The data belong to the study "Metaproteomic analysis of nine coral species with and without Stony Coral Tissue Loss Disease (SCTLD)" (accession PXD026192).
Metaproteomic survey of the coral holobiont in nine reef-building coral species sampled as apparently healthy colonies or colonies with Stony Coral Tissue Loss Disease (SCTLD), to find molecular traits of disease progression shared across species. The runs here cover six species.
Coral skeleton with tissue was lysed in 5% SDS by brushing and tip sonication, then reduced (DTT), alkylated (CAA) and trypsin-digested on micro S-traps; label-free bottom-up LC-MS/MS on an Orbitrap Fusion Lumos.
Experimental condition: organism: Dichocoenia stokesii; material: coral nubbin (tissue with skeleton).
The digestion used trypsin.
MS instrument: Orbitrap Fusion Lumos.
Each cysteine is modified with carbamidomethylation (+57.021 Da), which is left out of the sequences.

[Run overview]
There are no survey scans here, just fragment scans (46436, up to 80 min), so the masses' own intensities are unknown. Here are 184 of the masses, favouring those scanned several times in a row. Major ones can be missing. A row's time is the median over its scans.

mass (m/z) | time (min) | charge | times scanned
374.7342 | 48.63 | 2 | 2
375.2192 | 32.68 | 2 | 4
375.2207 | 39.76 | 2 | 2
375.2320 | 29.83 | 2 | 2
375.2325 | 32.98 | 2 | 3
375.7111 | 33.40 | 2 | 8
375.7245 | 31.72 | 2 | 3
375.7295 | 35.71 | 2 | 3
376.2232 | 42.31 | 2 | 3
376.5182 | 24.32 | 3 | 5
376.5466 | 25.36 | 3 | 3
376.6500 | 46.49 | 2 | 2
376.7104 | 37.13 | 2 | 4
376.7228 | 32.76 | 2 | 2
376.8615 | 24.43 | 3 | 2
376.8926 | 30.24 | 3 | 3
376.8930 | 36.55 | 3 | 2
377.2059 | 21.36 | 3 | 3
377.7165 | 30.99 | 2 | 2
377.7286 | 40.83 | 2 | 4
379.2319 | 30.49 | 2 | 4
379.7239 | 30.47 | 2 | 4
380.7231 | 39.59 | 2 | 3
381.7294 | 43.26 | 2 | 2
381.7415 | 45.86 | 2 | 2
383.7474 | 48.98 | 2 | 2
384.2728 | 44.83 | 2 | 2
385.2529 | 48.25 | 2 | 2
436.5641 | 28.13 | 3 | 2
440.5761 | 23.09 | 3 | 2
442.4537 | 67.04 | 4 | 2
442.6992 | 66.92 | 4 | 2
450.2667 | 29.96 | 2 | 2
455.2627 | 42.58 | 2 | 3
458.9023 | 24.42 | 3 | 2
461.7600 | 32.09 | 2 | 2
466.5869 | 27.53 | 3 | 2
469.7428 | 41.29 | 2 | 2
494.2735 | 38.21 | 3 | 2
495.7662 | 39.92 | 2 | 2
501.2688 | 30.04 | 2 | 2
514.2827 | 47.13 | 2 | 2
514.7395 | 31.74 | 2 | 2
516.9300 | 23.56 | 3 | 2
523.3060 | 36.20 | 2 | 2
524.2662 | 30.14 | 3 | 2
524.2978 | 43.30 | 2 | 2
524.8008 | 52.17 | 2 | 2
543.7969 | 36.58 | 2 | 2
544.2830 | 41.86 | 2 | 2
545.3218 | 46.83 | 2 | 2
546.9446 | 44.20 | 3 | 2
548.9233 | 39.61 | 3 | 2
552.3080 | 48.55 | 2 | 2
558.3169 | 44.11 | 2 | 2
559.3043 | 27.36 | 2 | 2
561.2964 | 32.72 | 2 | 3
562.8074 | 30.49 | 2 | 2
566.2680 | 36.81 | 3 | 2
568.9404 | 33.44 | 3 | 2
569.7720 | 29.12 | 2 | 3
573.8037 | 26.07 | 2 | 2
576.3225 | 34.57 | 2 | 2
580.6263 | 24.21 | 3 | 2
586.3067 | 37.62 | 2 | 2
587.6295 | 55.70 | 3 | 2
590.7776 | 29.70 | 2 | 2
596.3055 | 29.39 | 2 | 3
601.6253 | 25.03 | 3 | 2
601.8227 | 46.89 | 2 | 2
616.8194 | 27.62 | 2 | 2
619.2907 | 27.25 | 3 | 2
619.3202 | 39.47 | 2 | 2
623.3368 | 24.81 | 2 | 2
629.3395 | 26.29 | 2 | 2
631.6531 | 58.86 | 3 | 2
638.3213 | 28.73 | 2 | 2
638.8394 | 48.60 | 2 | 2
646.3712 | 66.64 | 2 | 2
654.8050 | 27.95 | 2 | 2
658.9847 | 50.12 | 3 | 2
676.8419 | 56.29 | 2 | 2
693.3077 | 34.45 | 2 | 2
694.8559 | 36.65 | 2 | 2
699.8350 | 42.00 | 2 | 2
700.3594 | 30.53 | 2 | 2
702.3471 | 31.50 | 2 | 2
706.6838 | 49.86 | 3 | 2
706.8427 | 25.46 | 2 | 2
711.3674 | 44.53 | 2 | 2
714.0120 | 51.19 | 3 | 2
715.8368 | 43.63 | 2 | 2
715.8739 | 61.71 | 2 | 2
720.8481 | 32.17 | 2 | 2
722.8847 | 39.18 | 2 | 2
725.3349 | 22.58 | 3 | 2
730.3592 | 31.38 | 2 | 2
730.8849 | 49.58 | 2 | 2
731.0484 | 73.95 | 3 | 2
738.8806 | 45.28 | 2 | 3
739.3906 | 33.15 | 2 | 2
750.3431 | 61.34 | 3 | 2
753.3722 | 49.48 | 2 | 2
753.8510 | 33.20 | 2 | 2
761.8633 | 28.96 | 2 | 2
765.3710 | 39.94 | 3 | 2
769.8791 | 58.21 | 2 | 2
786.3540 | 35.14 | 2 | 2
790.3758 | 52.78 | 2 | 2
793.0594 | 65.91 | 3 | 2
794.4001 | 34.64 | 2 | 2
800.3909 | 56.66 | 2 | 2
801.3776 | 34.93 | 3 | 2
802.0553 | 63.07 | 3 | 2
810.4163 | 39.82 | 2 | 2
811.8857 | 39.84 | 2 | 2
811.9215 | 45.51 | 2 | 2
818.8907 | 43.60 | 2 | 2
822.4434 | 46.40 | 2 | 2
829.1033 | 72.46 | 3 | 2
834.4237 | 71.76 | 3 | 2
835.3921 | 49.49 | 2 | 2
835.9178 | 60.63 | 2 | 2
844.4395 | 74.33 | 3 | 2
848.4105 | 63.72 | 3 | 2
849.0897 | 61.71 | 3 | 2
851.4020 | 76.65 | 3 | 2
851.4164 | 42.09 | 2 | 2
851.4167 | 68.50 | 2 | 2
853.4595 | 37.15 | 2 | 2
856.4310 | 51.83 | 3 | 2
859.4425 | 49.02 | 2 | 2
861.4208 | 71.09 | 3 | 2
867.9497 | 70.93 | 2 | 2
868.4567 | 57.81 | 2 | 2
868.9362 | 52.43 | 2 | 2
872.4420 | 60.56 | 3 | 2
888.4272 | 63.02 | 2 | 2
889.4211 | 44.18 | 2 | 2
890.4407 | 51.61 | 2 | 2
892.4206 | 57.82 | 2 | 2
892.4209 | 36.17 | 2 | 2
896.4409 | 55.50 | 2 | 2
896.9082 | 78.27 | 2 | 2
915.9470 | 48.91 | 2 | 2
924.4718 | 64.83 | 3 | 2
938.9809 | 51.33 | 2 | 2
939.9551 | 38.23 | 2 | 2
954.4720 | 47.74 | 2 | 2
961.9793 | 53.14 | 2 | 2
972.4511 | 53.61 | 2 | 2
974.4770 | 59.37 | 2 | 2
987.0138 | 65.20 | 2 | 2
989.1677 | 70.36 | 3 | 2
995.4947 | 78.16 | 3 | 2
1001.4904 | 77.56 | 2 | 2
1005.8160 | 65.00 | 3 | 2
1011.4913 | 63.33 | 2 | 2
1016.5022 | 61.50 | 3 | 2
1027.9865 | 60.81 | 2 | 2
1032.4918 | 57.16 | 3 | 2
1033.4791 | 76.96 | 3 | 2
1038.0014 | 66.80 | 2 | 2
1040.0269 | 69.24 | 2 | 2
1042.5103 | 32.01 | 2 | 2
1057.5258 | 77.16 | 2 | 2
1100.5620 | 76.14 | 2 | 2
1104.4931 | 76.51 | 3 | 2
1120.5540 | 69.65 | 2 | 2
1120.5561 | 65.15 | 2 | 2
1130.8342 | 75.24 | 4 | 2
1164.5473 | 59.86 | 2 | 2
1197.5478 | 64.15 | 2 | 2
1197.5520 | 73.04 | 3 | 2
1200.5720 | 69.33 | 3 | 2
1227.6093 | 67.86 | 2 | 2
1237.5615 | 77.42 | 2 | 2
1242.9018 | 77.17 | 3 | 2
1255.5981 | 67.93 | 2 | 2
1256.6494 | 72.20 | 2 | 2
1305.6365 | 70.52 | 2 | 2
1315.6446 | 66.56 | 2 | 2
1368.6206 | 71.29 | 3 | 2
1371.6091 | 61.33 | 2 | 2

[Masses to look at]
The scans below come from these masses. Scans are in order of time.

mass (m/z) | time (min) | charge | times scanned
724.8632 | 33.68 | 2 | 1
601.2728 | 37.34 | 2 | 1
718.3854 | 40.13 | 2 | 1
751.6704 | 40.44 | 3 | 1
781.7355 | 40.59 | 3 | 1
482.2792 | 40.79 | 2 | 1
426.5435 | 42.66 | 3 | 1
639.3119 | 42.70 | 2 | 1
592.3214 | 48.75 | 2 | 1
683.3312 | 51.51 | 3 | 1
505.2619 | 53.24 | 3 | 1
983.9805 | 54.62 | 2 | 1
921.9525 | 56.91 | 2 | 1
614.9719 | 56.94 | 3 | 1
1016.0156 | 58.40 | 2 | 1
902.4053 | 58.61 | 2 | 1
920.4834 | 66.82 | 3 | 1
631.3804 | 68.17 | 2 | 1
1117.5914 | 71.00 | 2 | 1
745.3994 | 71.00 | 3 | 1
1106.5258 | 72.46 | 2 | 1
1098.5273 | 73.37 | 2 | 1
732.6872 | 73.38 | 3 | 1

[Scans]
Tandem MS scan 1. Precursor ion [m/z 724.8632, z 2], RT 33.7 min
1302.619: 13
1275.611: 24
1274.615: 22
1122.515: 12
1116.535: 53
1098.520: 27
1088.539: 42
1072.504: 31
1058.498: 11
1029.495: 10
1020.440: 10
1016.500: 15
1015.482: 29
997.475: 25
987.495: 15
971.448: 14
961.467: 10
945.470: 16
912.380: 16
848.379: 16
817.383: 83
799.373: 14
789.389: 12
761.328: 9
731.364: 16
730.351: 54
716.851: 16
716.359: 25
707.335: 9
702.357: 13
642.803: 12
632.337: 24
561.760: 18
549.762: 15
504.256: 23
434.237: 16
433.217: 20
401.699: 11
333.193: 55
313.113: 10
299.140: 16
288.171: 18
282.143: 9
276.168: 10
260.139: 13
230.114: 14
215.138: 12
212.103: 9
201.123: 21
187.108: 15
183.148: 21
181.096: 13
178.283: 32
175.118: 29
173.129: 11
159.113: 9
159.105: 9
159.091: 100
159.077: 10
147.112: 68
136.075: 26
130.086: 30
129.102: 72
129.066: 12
Interpreted peaks: -
ID: no reliable match

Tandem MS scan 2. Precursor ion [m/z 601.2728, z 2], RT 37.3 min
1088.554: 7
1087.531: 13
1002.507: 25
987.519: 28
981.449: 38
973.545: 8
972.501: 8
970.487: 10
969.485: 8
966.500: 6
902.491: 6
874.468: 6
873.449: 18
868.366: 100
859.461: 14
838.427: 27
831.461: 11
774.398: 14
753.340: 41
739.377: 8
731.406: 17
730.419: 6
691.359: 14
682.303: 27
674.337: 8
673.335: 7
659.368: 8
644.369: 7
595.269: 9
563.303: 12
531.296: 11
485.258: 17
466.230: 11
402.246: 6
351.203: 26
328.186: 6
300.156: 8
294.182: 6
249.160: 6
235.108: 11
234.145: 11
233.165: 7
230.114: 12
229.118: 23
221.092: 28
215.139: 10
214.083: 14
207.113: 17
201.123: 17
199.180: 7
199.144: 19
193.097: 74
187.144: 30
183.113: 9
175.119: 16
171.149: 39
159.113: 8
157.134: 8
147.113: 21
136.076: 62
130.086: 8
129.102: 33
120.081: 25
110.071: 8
Interpreted peaks: y1 = 147.113; y2 = 294.182; y3 = 351.203; y4 = 466.230; y5 = 595.269; y6 = 682.303; y7 = 753.340; y8 = 868.366; y9 = 981.449; b2 = 221.092; y1-H2O = 129.102; y1-NH3 = 130.086; a2 = 193.097; internal-ID-CO = 201.123; internal-ID = 229.118; internal-IDA = 300.156; imm F = 120.081; imm Y = 136.076
ID: GYIDASEDGFK (prob. 99%)

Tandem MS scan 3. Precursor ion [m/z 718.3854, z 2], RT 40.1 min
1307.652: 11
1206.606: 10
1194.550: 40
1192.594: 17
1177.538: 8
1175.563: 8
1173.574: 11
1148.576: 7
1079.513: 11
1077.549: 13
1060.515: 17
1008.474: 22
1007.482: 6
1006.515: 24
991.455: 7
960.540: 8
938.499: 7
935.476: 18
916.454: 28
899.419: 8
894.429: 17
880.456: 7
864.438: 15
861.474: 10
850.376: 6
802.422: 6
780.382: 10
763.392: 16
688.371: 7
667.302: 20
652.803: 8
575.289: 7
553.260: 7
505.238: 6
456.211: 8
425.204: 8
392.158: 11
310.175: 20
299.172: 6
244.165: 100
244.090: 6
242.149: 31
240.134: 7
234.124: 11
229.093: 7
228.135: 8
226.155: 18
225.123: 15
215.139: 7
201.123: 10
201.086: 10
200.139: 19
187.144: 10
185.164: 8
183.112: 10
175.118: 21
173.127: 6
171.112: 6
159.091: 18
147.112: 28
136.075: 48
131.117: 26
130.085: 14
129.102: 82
Interpreted peaks: y1 = 147.112; y2 = 244.165; y7 = 861.474; y11 = 1307.652; b5 = 575.289; b6 = 688.371; b7 = 802.422; b8 = 916.454; b9 = 1079.513; b10 = 1192.594; y1-H2O = 129.102; y1-NH3 = 130.085; y2-H2O = 226.155; b8-NH3 = 899.419; b10-NH3 = 1175.563; internal-NNY = 392.158; internal-LNNY = 505.238; imm Y = 136.075
ID: KSDMILNNYLPK (prob. 99%)

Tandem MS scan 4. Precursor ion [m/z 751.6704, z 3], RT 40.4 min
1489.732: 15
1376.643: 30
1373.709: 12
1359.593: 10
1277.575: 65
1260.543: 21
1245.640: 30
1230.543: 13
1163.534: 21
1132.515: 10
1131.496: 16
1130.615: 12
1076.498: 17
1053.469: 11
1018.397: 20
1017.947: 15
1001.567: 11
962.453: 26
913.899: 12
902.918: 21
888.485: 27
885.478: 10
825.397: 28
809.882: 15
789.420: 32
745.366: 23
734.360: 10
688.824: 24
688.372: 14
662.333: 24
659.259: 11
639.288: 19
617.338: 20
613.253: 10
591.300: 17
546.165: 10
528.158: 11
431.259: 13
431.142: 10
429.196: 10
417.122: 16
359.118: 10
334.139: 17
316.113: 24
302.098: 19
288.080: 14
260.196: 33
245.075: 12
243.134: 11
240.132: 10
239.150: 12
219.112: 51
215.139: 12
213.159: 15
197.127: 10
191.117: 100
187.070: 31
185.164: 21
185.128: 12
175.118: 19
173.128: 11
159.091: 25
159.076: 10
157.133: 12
Interpreted peaks: y2 = 260.196; y5 = 591.300; y6 = 662.333; y7 = 825.397; y8 = 962.453; y9 = 1076.498; y10 = 1163.534; y11 = 1277.575; y11++ = 639.288; y12 = 1376.643; y12++ = 688.824; y13 = 1489.732; y13++ = 745.366; y14++ = 809.882; y16++ = 902.918; y18++ = 1017.947; y19++ = 1053.469; b2 = 219.112; b3 = 334.139; y11-NH3 = 1260.543; a2 = 191.117; internal-AS = 159.076; internal-LV-CO = 185.164; internal-AD = 187.070; internal-LV = 213.159; internal-EL-CO = 215.139; internal-EL = 243.134; internal-DE = 245.075; internal-DDG = 288.080; internal-ADD = 302.098; internal-GEE = 316.113; internal-ADDG = 359.118; internal-DDGE = 417.122; internal-GEEL = 429.196; internal-DGEE = 431.142
ID: FADDGEELVNSNHYASDEIK (prob. 99%)

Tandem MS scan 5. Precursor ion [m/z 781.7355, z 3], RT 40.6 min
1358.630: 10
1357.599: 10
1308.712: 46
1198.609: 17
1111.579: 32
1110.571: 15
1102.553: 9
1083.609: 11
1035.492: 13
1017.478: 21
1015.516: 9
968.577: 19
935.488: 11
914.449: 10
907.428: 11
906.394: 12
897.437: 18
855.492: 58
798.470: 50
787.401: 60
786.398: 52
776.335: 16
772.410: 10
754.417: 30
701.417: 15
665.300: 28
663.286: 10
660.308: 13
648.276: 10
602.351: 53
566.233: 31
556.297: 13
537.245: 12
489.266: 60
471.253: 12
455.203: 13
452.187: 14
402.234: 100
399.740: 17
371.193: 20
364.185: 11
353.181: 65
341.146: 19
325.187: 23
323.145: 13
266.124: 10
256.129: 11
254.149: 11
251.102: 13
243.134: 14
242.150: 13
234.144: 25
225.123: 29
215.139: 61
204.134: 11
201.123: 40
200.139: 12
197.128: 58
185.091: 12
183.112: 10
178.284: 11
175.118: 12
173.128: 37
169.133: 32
Interpreted peaks: y2 = 234.144; y4 = 402.234; y5 = 489.266; y6 = 602.351; y7 = 701.417; y8 = 798.470; y8++ = 399.740; y9 = 855.492; y10 = 968.577; y11 = 1083.609; y14 = 1308.712; b2 = 243.134; b3 = 371.193; b8 = 907.428; b9 = 1035.492; y5-H2O = 471.253; b2-H2O = 225.123; b3-H2O = 353.181; b9-H2O = 1017.478; a2 = 215.139; internal-PV-CO = 169.133; internal-IS-CO = 173.128; internal-IS-H2O = 183.112; internal-SP = 185.091; internal-PV = 197.128; internal-IS = 201.123; internal-LQ = 242.150; internal-GPV = 254.149; internal-SPA = 256.129; internal-HQ = 266.124; internal-GHQ = 323.145; internal-PGAD = 341.146; internal-EGHQ = 452.187
ID: Q(+0.98)LQVNEGHQPGADLGPVISPASK (prob. 90%); QLQ(+0.98)VNEGHQPGADLGPVISPASK (prob. 5%)
These differ only in where the modification sits.

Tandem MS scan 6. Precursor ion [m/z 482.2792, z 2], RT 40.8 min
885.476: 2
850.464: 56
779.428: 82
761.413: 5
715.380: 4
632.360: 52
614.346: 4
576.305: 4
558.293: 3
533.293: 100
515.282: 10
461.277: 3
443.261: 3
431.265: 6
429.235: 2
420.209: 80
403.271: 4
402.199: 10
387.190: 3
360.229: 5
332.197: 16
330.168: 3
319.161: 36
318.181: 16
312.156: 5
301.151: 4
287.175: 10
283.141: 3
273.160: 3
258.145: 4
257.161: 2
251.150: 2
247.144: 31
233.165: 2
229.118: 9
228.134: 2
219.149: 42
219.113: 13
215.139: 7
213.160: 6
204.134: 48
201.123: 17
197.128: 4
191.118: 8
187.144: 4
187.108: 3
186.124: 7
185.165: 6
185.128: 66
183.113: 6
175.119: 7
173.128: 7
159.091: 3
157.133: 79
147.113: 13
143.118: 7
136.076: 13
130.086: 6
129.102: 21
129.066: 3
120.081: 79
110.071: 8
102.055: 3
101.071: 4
Interpreted peaks: y1 = 147.113; y2 = 204.134; y3 = 319.161; y4 = 420.209; y5 = 533.293; y6 = 632.360; y7 = 779.428; y8 = 850.464; b2 = 185.128; b3 = 332.197; b4 = 431.265; y1-H2O = 129.102; y1-NH3 = 130.086; y2-H2O = 186.124; y2-NH3 = 187.108; y3-H2O = 301.151; y4-H2O = 402.199; y5-H2O = 515.282; y5-H2O++ = 258.145; y6-H2O = 614.346; y7-H2O = 761.413; a2 = 157.133; a4 = 403.271; internal-VL-CO = 185.165; internal-LT-CO = 187.144; internal-AF-CO = 191.118; internal-LT-H2O = 197.128; internal-VL = 213.160; internal-LT = 215.139; internal-AF = 219.113; internal-FV-CO = 219.149; internal-FV = 247.144; internal-LTD-H2O = 312.156; internal-AFV = 318.181; internal-LTD = 330.168; internal-FVL = 360.229; internal-LTDG = 387.190; internal-VLTD = 429.235; internal-FVLT = 461.277; imm F = 120.081
ID: IAFVLTDGK (prob. 99%)

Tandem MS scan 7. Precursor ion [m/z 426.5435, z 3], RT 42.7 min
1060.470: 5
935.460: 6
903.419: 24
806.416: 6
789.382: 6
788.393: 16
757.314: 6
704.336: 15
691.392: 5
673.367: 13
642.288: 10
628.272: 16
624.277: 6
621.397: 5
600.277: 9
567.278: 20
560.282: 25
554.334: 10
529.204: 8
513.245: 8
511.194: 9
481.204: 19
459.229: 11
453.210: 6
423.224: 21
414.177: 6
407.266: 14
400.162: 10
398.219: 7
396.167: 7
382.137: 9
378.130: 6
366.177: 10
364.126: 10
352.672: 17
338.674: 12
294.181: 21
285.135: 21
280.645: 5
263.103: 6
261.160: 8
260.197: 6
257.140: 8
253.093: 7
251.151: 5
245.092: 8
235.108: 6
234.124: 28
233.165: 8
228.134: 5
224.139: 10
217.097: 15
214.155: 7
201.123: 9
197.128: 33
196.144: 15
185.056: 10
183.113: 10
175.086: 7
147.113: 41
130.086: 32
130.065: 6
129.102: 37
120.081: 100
Interpreted peaks: y1 = 147.113; y3 = 423.224; y4 = 560.282; y4++ = 280.645; y5 = 673.367; y6 = 788.393; y7 = 903.419; b2 = 228.134; y1-H2O = 129.102; y1-NH3 = 130.086; internal-DIH = 366.177; internal-FDD = 378.130; internal-HFE-H2O = 396.167; internal-IHF = 398.219; internal-HFE = 414.177; internal-DDIH = 481.204; internal-DIHF = 513.245; imm F = 120.081
ID: INFDDIHFEK (prob. 99%)

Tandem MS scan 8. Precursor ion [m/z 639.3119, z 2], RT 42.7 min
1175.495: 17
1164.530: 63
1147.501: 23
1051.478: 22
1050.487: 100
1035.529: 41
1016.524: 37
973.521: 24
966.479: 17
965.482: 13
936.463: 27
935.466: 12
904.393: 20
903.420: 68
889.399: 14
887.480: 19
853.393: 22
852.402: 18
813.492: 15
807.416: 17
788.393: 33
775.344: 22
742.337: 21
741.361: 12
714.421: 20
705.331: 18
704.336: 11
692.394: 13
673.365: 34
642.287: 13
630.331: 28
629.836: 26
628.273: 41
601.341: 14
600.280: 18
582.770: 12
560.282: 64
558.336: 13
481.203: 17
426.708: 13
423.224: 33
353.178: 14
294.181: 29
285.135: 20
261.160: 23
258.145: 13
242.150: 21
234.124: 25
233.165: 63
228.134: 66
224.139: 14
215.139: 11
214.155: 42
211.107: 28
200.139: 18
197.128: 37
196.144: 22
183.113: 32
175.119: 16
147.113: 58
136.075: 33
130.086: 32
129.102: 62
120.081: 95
Same neutral mass as scan 7, in a different charge state and at about the same time. The peaks in common include that scan's b2, y1, y3, y4, y5, y6 and y7.
Interpreted peaks: y1 = 147.113; y3 = 423.224; y4 = 560.282; y5 = 673.365; y6 = 788.393; y7 = 903.420; y8 = 1050.487; y9 = 1164.530; y9++ = 582.770; b2 = 228.134; y1-H2O = 129.102; y1-NH3 = 130.086; y2-H2O = 258.145; y9-NH3 = 1147.501; b2-NH3 = 211.107; a2 = 200.139; internal-HF = 285.135; internal-DDIH = 481.203; imm F = 120.081
ID: INFDDIHFEK (prob. 99%)

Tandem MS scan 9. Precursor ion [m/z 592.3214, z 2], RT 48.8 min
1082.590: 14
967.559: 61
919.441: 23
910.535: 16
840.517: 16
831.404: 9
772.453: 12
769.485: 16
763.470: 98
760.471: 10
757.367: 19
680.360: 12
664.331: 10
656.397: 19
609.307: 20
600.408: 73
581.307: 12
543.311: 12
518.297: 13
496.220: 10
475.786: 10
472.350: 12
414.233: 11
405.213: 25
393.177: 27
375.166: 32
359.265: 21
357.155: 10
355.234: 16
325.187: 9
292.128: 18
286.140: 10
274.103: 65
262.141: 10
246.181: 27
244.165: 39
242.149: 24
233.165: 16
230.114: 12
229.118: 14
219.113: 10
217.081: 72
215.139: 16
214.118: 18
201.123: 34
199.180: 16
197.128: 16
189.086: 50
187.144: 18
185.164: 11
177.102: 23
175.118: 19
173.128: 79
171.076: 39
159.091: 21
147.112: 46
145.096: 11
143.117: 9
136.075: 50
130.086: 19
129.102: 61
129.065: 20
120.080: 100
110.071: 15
Interpreted peaks: y1 = 147.112; y2 = 246.181; y3 = 359.265; y4 = 472.350; y6 = 600.408; y7 = 763.470; y8 = 910.535; y9 = 967.559; y10 = 1082.590; b2 = 217.081; b3 = 274.103; y1-H2O = 129.102; y1-NH3 = 130.086; a2 = 189.086; internal-GA = 129.065; internal-GAL = 242.149; internal-YGA = 292.128; internal-GALI = 355.234; internal-YGAL = 405.213; imm F = 120.080; imm Y = 136.075
ID: TDGFYGALIVK (prob. 99%)

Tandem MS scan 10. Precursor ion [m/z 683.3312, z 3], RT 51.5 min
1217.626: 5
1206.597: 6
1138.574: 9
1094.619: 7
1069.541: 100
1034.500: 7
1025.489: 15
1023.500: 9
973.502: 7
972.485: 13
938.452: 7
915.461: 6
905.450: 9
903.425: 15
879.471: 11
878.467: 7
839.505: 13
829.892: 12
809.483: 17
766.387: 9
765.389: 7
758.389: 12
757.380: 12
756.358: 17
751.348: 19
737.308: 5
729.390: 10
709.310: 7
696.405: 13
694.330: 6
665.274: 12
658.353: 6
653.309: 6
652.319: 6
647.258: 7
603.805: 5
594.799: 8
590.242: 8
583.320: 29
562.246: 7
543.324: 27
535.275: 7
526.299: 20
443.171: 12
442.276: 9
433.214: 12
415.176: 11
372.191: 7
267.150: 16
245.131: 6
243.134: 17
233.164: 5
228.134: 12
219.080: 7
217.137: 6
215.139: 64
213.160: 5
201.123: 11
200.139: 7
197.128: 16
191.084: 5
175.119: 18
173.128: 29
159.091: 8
Interpreted peaks: y1 = 175.119; y4 = 442.276; y5 = 543.324; y6 = 658.353; y7 = 729.390; y8 = 915.461; y9 = 972.485; y10 = 1069.541; y10++ = 535.275; y11 = 1206.597; y11++ = 603.805; y14++ = 756.358; y15++ = 829.892; y16++ = 903.425; b2 = 243.134; y5-NH3 = 526.299; y11-H2O++ = 594.799; b3-H2O = 372.191; a2 = 215.139; internal-SM-CO = 191.084; internal-SM = 219.080; internal-SSMH = 443.171; imm W = 159.091
ID: EIFFSSMHPGWADTPAVR (prob. 99%)

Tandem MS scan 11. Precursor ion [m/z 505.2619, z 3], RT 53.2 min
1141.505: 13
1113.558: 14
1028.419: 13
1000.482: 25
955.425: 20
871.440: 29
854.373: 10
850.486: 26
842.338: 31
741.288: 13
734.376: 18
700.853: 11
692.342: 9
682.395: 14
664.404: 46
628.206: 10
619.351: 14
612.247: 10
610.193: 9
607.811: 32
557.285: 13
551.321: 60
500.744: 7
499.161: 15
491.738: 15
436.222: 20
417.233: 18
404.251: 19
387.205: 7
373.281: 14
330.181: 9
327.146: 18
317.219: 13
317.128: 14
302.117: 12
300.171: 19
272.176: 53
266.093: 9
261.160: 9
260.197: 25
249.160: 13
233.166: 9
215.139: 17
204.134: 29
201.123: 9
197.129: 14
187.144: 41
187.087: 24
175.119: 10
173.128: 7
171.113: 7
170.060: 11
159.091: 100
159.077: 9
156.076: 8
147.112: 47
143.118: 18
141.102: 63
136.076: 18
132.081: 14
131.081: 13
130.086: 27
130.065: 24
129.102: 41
Interpreted peaks: -
ID: not identified

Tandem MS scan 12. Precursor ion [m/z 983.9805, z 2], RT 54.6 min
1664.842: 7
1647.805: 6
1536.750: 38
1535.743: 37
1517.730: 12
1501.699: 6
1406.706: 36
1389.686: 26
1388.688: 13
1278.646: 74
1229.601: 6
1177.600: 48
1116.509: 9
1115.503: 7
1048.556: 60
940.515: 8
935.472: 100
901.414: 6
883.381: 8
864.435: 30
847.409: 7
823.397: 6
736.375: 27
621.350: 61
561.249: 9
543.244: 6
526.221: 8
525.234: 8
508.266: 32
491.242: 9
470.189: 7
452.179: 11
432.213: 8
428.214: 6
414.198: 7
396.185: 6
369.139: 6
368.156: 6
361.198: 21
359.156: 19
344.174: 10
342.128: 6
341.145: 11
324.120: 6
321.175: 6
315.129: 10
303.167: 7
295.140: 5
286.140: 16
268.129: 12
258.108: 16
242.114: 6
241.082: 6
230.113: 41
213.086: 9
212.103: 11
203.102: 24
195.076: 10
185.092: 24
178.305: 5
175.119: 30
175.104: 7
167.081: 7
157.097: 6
Interpreted peaks: y1 = 175.119; y2 = 361.198; y3 = 508.266; y4 = 621.350; y5 = 736.375; y6 = 864.435; y7 = 935.472; y8 = 1048.556; y9 = 1177.600; y10 = 1278.646; y11 = 1406.706; y12 = 1535.743; b2 = 203.102; b4 = 432.213; b5 = 561.249; y2-NH3 = 344.174; y3-NH3 = 491.242; y6-NH3 = 847.409; y11-H2O = 1388.688; y11-NH3 = 1389.686; y12-H2O = 1517.730; y13-H2O++ = 823.397; b2-H2O = 185.092; b3-H2O = 286.140; b4-H2O = 414.198; b5-H2O = 543.244; internal-TQ-H2O = 212.103; internal-TQ = 230.113; internal-QQ(+0.98) = 258.108; internal-AQD = 315.129; internal-TQQ(+0.98)-H2O = 341.145; internal-TQQ(+0.98) = 359.156; internal-IAQD = 428.214; y12 isotope = 1536.750
ID: TTTQQ(+0.98)QTEIAQDIFWR (prob. 99%)

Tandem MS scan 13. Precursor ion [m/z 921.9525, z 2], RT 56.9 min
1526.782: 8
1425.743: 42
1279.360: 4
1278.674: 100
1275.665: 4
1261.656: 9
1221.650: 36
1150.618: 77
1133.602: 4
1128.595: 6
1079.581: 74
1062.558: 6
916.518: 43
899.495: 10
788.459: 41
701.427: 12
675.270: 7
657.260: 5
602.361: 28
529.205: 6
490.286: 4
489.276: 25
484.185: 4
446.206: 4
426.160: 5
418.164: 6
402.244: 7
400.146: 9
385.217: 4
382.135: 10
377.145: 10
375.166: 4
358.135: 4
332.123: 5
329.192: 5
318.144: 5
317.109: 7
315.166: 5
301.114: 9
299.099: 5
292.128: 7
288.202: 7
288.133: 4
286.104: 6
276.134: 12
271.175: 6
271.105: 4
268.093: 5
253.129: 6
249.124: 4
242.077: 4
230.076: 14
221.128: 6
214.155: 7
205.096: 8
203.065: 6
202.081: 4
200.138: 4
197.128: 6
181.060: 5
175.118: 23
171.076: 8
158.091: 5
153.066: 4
Interpreted peaks: y1 = 175.118; y2 = 288.202; y3 = 402.244; y4 = 489.276; y5 = 602.361; y6 = 701.427; y7 = 788.459; y8 = 916.518; y9 = 1079.581; y10 = 1150.618; y11 = 1221.650; y12 = 1278.674; y13 = 1425.743; y14 = 1526.782; b3 = 230.076; b4 = 317.109; y1-NH3 = 158.091; y2-NH3 = 271.175; y3-NH3 = 385.217; y8-NH3 = 899.495; y9-NH3 = 1062.558; y12-NH3 = 1261.656; b4-H2O = 299.099; b5-H2O = 400.146; b8-H2O = 675.270; a3 = 202.081; internal-DS = 203.065; internal-FG = 205.096; internal-TF-CO = 221.128; internal-TF = 249.124; internal-FGA = 276.134; internal-YQ = 292.128; internal-QSV = 315.166
ID: GGDSTFGAAYQSVLSNIR (prob. 99%)

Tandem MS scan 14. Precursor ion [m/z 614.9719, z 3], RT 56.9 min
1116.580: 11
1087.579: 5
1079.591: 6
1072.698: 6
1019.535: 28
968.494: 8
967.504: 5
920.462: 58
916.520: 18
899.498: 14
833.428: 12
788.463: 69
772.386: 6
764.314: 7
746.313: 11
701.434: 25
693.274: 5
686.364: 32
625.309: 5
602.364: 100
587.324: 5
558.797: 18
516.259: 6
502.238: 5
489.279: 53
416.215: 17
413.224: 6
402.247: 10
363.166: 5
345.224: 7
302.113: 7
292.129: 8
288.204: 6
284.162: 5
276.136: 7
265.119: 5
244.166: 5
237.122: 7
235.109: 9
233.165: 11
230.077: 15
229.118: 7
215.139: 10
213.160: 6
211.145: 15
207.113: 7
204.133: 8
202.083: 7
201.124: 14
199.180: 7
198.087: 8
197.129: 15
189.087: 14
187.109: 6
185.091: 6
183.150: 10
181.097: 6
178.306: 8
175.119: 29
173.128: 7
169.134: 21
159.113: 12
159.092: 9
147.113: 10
The same neutral mass as scan 13, in a different charge state and at about the same time. Recurring here: that scan's y2, y3, y4, y5, y6, y7, y8 and y9.
Interpreted peaks: y1 = 175.119; y2 = 288.204; y3 = 402.247; y4 = 489.279; y5 = 602.364; y6 = 701.434; y7 = 788.463; y8 = 916.520; y9 = 1079.591; b3 = 230.077; b9 = 764.314; y8-NH3 = 899.498; b9-H2O = 746.313; a3 = 202.083; internal-SV-CO = 159.113; internal-LS-CO = 173.128; internal-SV = 187.109; internal-ST = 189.087; internal-LS = 201.124; internal-AY-CO = 207.113; internal-VL = 213.160; internal-AY = 235.109; internal-FGA = 276.136; internal-YQ = 292.129; internal-AYQ = 363.166
ID: GGDSTFGAAYQSVLSNIR (prob. 99%)

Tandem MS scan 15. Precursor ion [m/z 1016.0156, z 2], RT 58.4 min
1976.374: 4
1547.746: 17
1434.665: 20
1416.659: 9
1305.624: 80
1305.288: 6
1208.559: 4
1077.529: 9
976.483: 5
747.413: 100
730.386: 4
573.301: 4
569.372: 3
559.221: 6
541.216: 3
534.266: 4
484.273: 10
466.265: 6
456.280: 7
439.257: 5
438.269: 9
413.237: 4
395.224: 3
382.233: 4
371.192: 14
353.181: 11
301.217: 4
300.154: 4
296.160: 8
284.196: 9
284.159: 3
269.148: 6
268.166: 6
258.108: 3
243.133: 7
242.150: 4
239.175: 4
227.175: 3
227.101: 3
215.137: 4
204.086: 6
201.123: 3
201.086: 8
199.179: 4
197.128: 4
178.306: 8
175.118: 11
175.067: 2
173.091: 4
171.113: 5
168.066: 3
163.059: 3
Interpreted peaks: y1 = 175.118; y6 = 747.413; y8 = 976.483; y9 = 1077.529; y10 = 1208.559; y11 = 1305.624; y12 = 1434.665; y13 = 1547.746; b2 = 201.086; b4 = 371.192; b5 = 484.273; y4-NH3 = 534.266; y6-NH3 = 730.386; y12-H2O = 1416.659; b3-H2O = 296.160; b4-H2O = 353.181; b5-H2O = 466.265; a2 = 173.091; a5 = 456.280; internal-IG = 171.113; internal-PV = 197.128; internal-LL-CO = 199.179; internal-LE-CO = 215.137; internal-EP = 227.101; internal-LL = 227.175; internal-AIG = 242.150; internal-LE = 243.133; internal-IGL = 284.196; internal-GLLE = 413.237; internal-PMTND = 559.221; internal-PVNYV = 573.301
ID: EAIGLLEPMTNDPVNYVR (prob. 99%)

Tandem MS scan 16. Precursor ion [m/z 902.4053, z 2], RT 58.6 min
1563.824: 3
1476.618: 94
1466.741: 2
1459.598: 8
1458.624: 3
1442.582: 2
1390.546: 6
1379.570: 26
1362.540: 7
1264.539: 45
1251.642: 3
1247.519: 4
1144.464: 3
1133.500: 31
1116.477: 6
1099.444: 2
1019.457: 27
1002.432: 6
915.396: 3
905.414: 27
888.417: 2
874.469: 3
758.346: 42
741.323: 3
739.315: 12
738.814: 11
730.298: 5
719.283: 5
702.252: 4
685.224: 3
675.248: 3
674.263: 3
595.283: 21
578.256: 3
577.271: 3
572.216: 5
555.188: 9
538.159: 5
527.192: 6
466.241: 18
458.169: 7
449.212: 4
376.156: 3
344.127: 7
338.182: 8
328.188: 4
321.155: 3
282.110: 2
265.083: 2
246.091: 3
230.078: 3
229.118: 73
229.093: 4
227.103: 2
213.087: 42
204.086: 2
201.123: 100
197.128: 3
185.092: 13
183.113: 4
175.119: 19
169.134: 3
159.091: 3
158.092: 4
Interpreted peaks: y1 = 175.119; y2 = 338.182; y3 = 466.241; y4 = 595.283; y5 = 758.346; y6 = 905.414; y7 = 1019.457; y8 = 1133.500; y9 = 1264.539; y10 = 1379.570; y11 = 1476.618; y11++ = 738.814; b2 = 229.118; b3 = 328.188; y1-NH3 = 158.092; y2-NH3 = 321.155; y3-NH3 = 449.212; y4-H2O = 577.271; y4-NH3 = 578.256; y5-NH3 = 741.323; y7-NH3 = 1002.432; y8-NH3 = 1116.477; y9-NH3 = 1247.519; y10-NH3 = 1362.540; y11-NH3 = 1459.598; y11-NH3++ = 730.298; a2 = 201.123; internal-VP-CO = 169.134; internal-PD-CO = 185.092; internal-VP = 197.128; internal-PD = 213.087; internal-NN = 229.093; internal-MN = 246.091; internal-PDM = 344.127; internal-PDMN = 458.169; internal-PDMNN = 572.216; internal-PDMNNF = 719.283; y11++ isotope = 739.315
ID: DLVPDMNNFYEQYR (prob. 99%)

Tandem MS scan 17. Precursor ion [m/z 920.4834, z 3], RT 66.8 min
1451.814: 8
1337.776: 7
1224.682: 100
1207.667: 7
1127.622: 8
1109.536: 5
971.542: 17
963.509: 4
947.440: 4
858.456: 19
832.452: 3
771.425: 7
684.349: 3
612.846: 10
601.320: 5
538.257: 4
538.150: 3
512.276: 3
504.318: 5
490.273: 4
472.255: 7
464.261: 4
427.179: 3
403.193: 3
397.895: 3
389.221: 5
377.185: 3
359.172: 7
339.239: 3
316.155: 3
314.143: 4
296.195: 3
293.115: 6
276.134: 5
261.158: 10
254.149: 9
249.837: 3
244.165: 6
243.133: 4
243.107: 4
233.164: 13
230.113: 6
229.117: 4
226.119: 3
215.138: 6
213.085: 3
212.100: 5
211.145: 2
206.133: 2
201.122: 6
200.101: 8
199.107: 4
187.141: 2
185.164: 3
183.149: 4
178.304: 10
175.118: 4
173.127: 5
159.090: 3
Interpreted peaks: y1 = 175.118; y4 = 464.261; y5 = 601.320; y7 = 771.425; y8 = 858.456; y9 = 971.542; b2 = 261.158; b3 = 389.221; b4 = 490.273; b9 = 1109.536; y18-NH3++ = 963.509; b4-H2O = 472.255; a2 = 233.164
ID: IFQTVDLYEGQNIPAVISGLHAFAR (prob. 90%)

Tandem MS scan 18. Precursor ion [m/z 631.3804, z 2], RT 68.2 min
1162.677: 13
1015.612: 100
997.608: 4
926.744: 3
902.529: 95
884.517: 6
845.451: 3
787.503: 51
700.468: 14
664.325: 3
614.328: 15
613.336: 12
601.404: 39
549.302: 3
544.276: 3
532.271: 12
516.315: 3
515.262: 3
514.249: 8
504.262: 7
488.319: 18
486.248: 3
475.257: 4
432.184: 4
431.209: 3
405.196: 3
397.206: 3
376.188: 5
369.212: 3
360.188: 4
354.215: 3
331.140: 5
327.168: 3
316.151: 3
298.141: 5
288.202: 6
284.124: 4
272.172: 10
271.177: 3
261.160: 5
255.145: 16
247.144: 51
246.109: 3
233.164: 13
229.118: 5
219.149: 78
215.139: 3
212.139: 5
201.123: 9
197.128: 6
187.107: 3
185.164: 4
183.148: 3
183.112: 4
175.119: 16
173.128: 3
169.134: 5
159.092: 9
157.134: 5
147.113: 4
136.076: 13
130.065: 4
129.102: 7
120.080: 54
Interpreted peaks: y1 = 175.119; y2 = 288.202; y4 = 488.319; y5 = 601.404; y6 = 700.468; y7 = 787.503; y8 = 902.529; y9 = 1015.612; y10 = 1162.677; b2 = 247.144; b4 = 475.257; y2-NH3 = 271.177; y8-H2O = 884.517; y9-H2O = 997.608; b5-H2O = 544.276; a2 = 219.149; internal-IS-CO = 173.128; internal-IS-H2O = 183.112; internal-SV = 187.107; internal-IS = 201.123; internal-ID = 229.118; internal-FI-CO = 233.164; internal-FI = 261.160; internal-IDS-H2O = 298.141; internal-IDS = 316.151; internal-FID = 376.188; imm F = 120.080
ID: VFIDSVISLLR (prob. 99%)

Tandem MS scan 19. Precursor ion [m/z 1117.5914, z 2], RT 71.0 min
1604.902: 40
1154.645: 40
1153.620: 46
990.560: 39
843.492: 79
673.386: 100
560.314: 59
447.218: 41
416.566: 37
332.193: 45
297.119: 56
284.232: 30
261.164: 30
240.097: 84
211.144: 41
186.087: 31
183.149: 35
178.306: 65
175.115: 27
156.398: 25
Interpreted peaks: y3 = 332.193; y4 = 447.218; y6 = 673.386; y8 = 843.492; y9 = 990.560; y10 = 1153.620; y14 = 1604.902; b2-NH3 = 240.097; b3-NH3 = 297.119; internal-PL-CO = 183.149; internal-QG = 186.087; internal-PL = 211.144
ID: QQGQTSPLLQYFGILLDQGK (prob. 90%)

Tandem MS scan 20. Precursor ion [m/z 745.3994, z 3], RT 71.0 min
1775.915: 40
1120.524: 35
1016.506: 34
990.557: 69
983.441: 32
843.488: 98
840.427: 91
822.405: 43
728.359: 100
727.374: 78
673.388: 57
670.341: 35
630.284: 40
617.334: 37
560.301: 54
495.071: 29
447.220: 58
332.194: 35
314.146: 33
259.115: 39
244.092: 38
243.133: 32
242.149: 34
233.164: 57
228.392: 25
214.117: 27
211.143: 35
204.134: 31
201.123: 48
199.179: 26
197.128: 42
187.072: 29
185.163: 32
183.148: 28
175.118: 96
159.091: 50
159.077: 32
Same neutral mass as scan 19, in a different charge state and at about the same time. The peaks in common include that scan's y3, y4, y6, y8 and y9.
Interpreted peaks: y2 = 204.134; y3 = 332.194; y4 = 447.220; y5 = 560.301; y6 = 673.388; y8 = 843.488; y9 = 990.557; b3 = 314.146; b6 = 630.284; b8 = 840.427; b8-H2O = 822.405
ID: QQGQTSPLLQYFGILLDQGK (prob. 99%)

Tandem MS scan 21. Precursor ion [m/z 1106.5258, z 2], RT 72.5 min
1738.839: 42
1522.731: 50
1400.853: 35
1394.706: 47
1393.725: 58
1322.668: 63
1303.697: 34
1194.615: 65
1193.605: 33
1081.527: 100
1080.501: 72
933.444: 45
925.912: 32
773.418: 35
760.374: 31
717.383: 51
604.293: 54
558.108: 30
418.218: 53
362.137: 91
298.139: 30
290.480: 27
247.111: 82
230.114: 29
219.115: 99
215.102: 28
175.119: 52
Interpreted peaks: y1 = 175.119; y3 = 418.218; y4 = 604.293; y5 = 717.383; y7 = 933.444; y9 = 1193.605; b2 = 247.111; b3 = 362.137; b3-CH4SO = 298.139; a2 = 219.115; internal-VD = 215.102
ID: M(+15.99)VDLDTEAQLFSEIWGWR (prob. 90%)

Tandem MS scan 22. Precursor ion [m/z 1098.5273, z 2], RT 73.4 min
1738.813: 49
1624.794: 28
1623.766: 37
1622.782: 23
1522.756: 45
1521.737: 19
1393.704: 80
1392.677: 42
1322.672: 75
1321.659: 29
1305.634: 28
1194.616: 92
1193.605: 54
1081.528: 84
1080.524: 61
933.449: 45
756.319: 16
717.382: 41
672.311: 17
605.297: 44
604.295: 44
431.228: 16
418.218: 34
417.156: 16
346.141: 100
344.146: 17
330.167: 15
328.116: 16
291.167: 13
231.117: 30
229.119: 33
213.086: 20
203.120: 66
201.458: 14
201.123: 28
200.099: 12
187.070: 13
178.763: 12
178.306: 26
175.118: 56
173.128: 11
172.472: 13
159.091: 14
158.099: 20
Against scan 21, the neutral mass is about 16.00 Da lighter. Recurring here: that scan's y1, y3, y4, y5, y7 and y9. Moved by the same mass: that scan's b2 to 231.117, b3 to 346.141.
Interpreted peaks: y1 = 175.118; y3 = 418.218; y4 = 604.295; y5 = 717.382; y7 = 933.449; y8 = 1080.524; y9 = 1193.605; y10 = 1321.659; y12 = 1521.737; y13 = 1622.782; b2 = 231.117; b3 = 346.141; a2 = 203.120; internal-DTEA = 417.156; imm W = 159.091
ID: MVDLDTEAQLFSEIWGWR (prob. 99%)

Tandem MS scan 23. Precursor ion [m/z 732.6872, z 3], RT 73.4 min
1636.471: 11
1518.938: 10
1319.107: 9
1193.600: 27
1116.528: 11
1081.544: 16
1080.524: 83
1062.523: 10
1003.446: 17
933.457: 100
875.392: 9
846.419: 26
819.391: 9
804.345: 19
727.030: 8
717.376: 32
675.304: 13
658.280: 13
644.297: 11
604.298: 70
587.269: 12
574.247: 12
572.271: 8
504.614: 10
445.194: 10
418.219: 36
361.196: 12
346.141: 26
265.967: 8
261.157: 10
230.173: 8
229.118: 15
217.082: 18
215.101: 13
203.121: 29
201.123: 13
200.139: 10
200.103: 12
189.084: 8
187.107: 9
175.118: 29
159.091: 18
Same neutral mass as scan 22, in a different charge state and at about the same time. The peaks in common include that scan's b3, y1, y3, y4, y5, y7, y8 and y9.
Interpreted peaks: y1 = 175.118; y2 = 361.196; y3 = 418.219; y4 = 604.298; y5 = 717.376; y6 = 846.419; y7 = 933.457; y8 = 1080.524; y9 = 1193.600; b3 = 346.141; b5 = 574.247; b6 = 675.304; b7 = 804.345; b8 = 875.392; b9 = 1003.446; b10 = 1116.528; y4-NH3 = 587.269; y8-H2O = 1062.523; a2 = 203.121; internal-VD-CO = 187.107; internal-AQ = 200.103; internal-DL-CO = 201.123; internal-VD = 215.101; internal-DT = 217.082; internal-DL = 229.118; internal-LF = 261.157; internal-DLDT = 445.194; imm W = 159.091
ID: MVDLDTEAQLFSEIWGWR (prob. 99%)

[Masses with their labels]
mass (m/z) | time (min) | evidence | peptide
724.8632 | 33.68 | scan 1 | not assigned
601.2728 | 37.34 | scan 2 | GYIDASEDGFK
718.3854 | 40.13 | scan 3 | KSDMILNNYLPK
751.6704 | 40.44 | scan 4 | FADDGEELVNSNHYASDEIK
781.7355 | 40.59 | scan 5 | Q(+0.98)LQVNEGHQPGADLGPVISPASK (site uncertain)
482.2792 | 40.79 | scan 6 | IAFVLTDGK
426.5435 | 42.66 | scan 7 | INFDDIHFEK
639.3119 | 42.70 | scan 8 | INFDDIHFEK
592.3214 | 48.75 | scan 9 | TDGFYGALIVK
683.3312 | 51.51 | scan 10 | EIFFSSMHPGWADTPAVR
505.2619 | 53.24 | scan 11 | not assigned
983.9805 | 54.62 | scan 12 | TTTQQ(+0.98)QTEIAQDIFWR
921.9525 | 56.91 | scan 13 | GGDSTFGAAYQSVLSNIR
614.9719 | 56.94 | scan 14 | GGDSTFGAAYQSVLSNIR
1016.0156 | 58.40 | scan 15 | EAIGLLEPMTNDPVNYVR
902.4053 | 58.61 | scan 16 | DLVPDMNNFYEQYR
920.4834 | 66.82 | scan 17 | IFQTVDLYEGQNIPAVISGLHAFAR
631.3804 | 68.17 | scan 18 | VFIDSVISLLR
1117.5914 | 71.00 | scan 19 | QQGQTSPLLQYFGILLDQGK
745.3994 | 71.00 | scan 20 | QQGQTSPLLQYFGILLDQGK
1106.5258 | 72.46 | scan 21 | M(+15.99)VDLDTEAQLFSEIWGWR
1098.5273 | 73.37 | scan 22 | MVDLDTEAQLFSEIWGWR
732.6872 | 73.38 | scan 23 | MVDLDTEAQLFSEIWGWR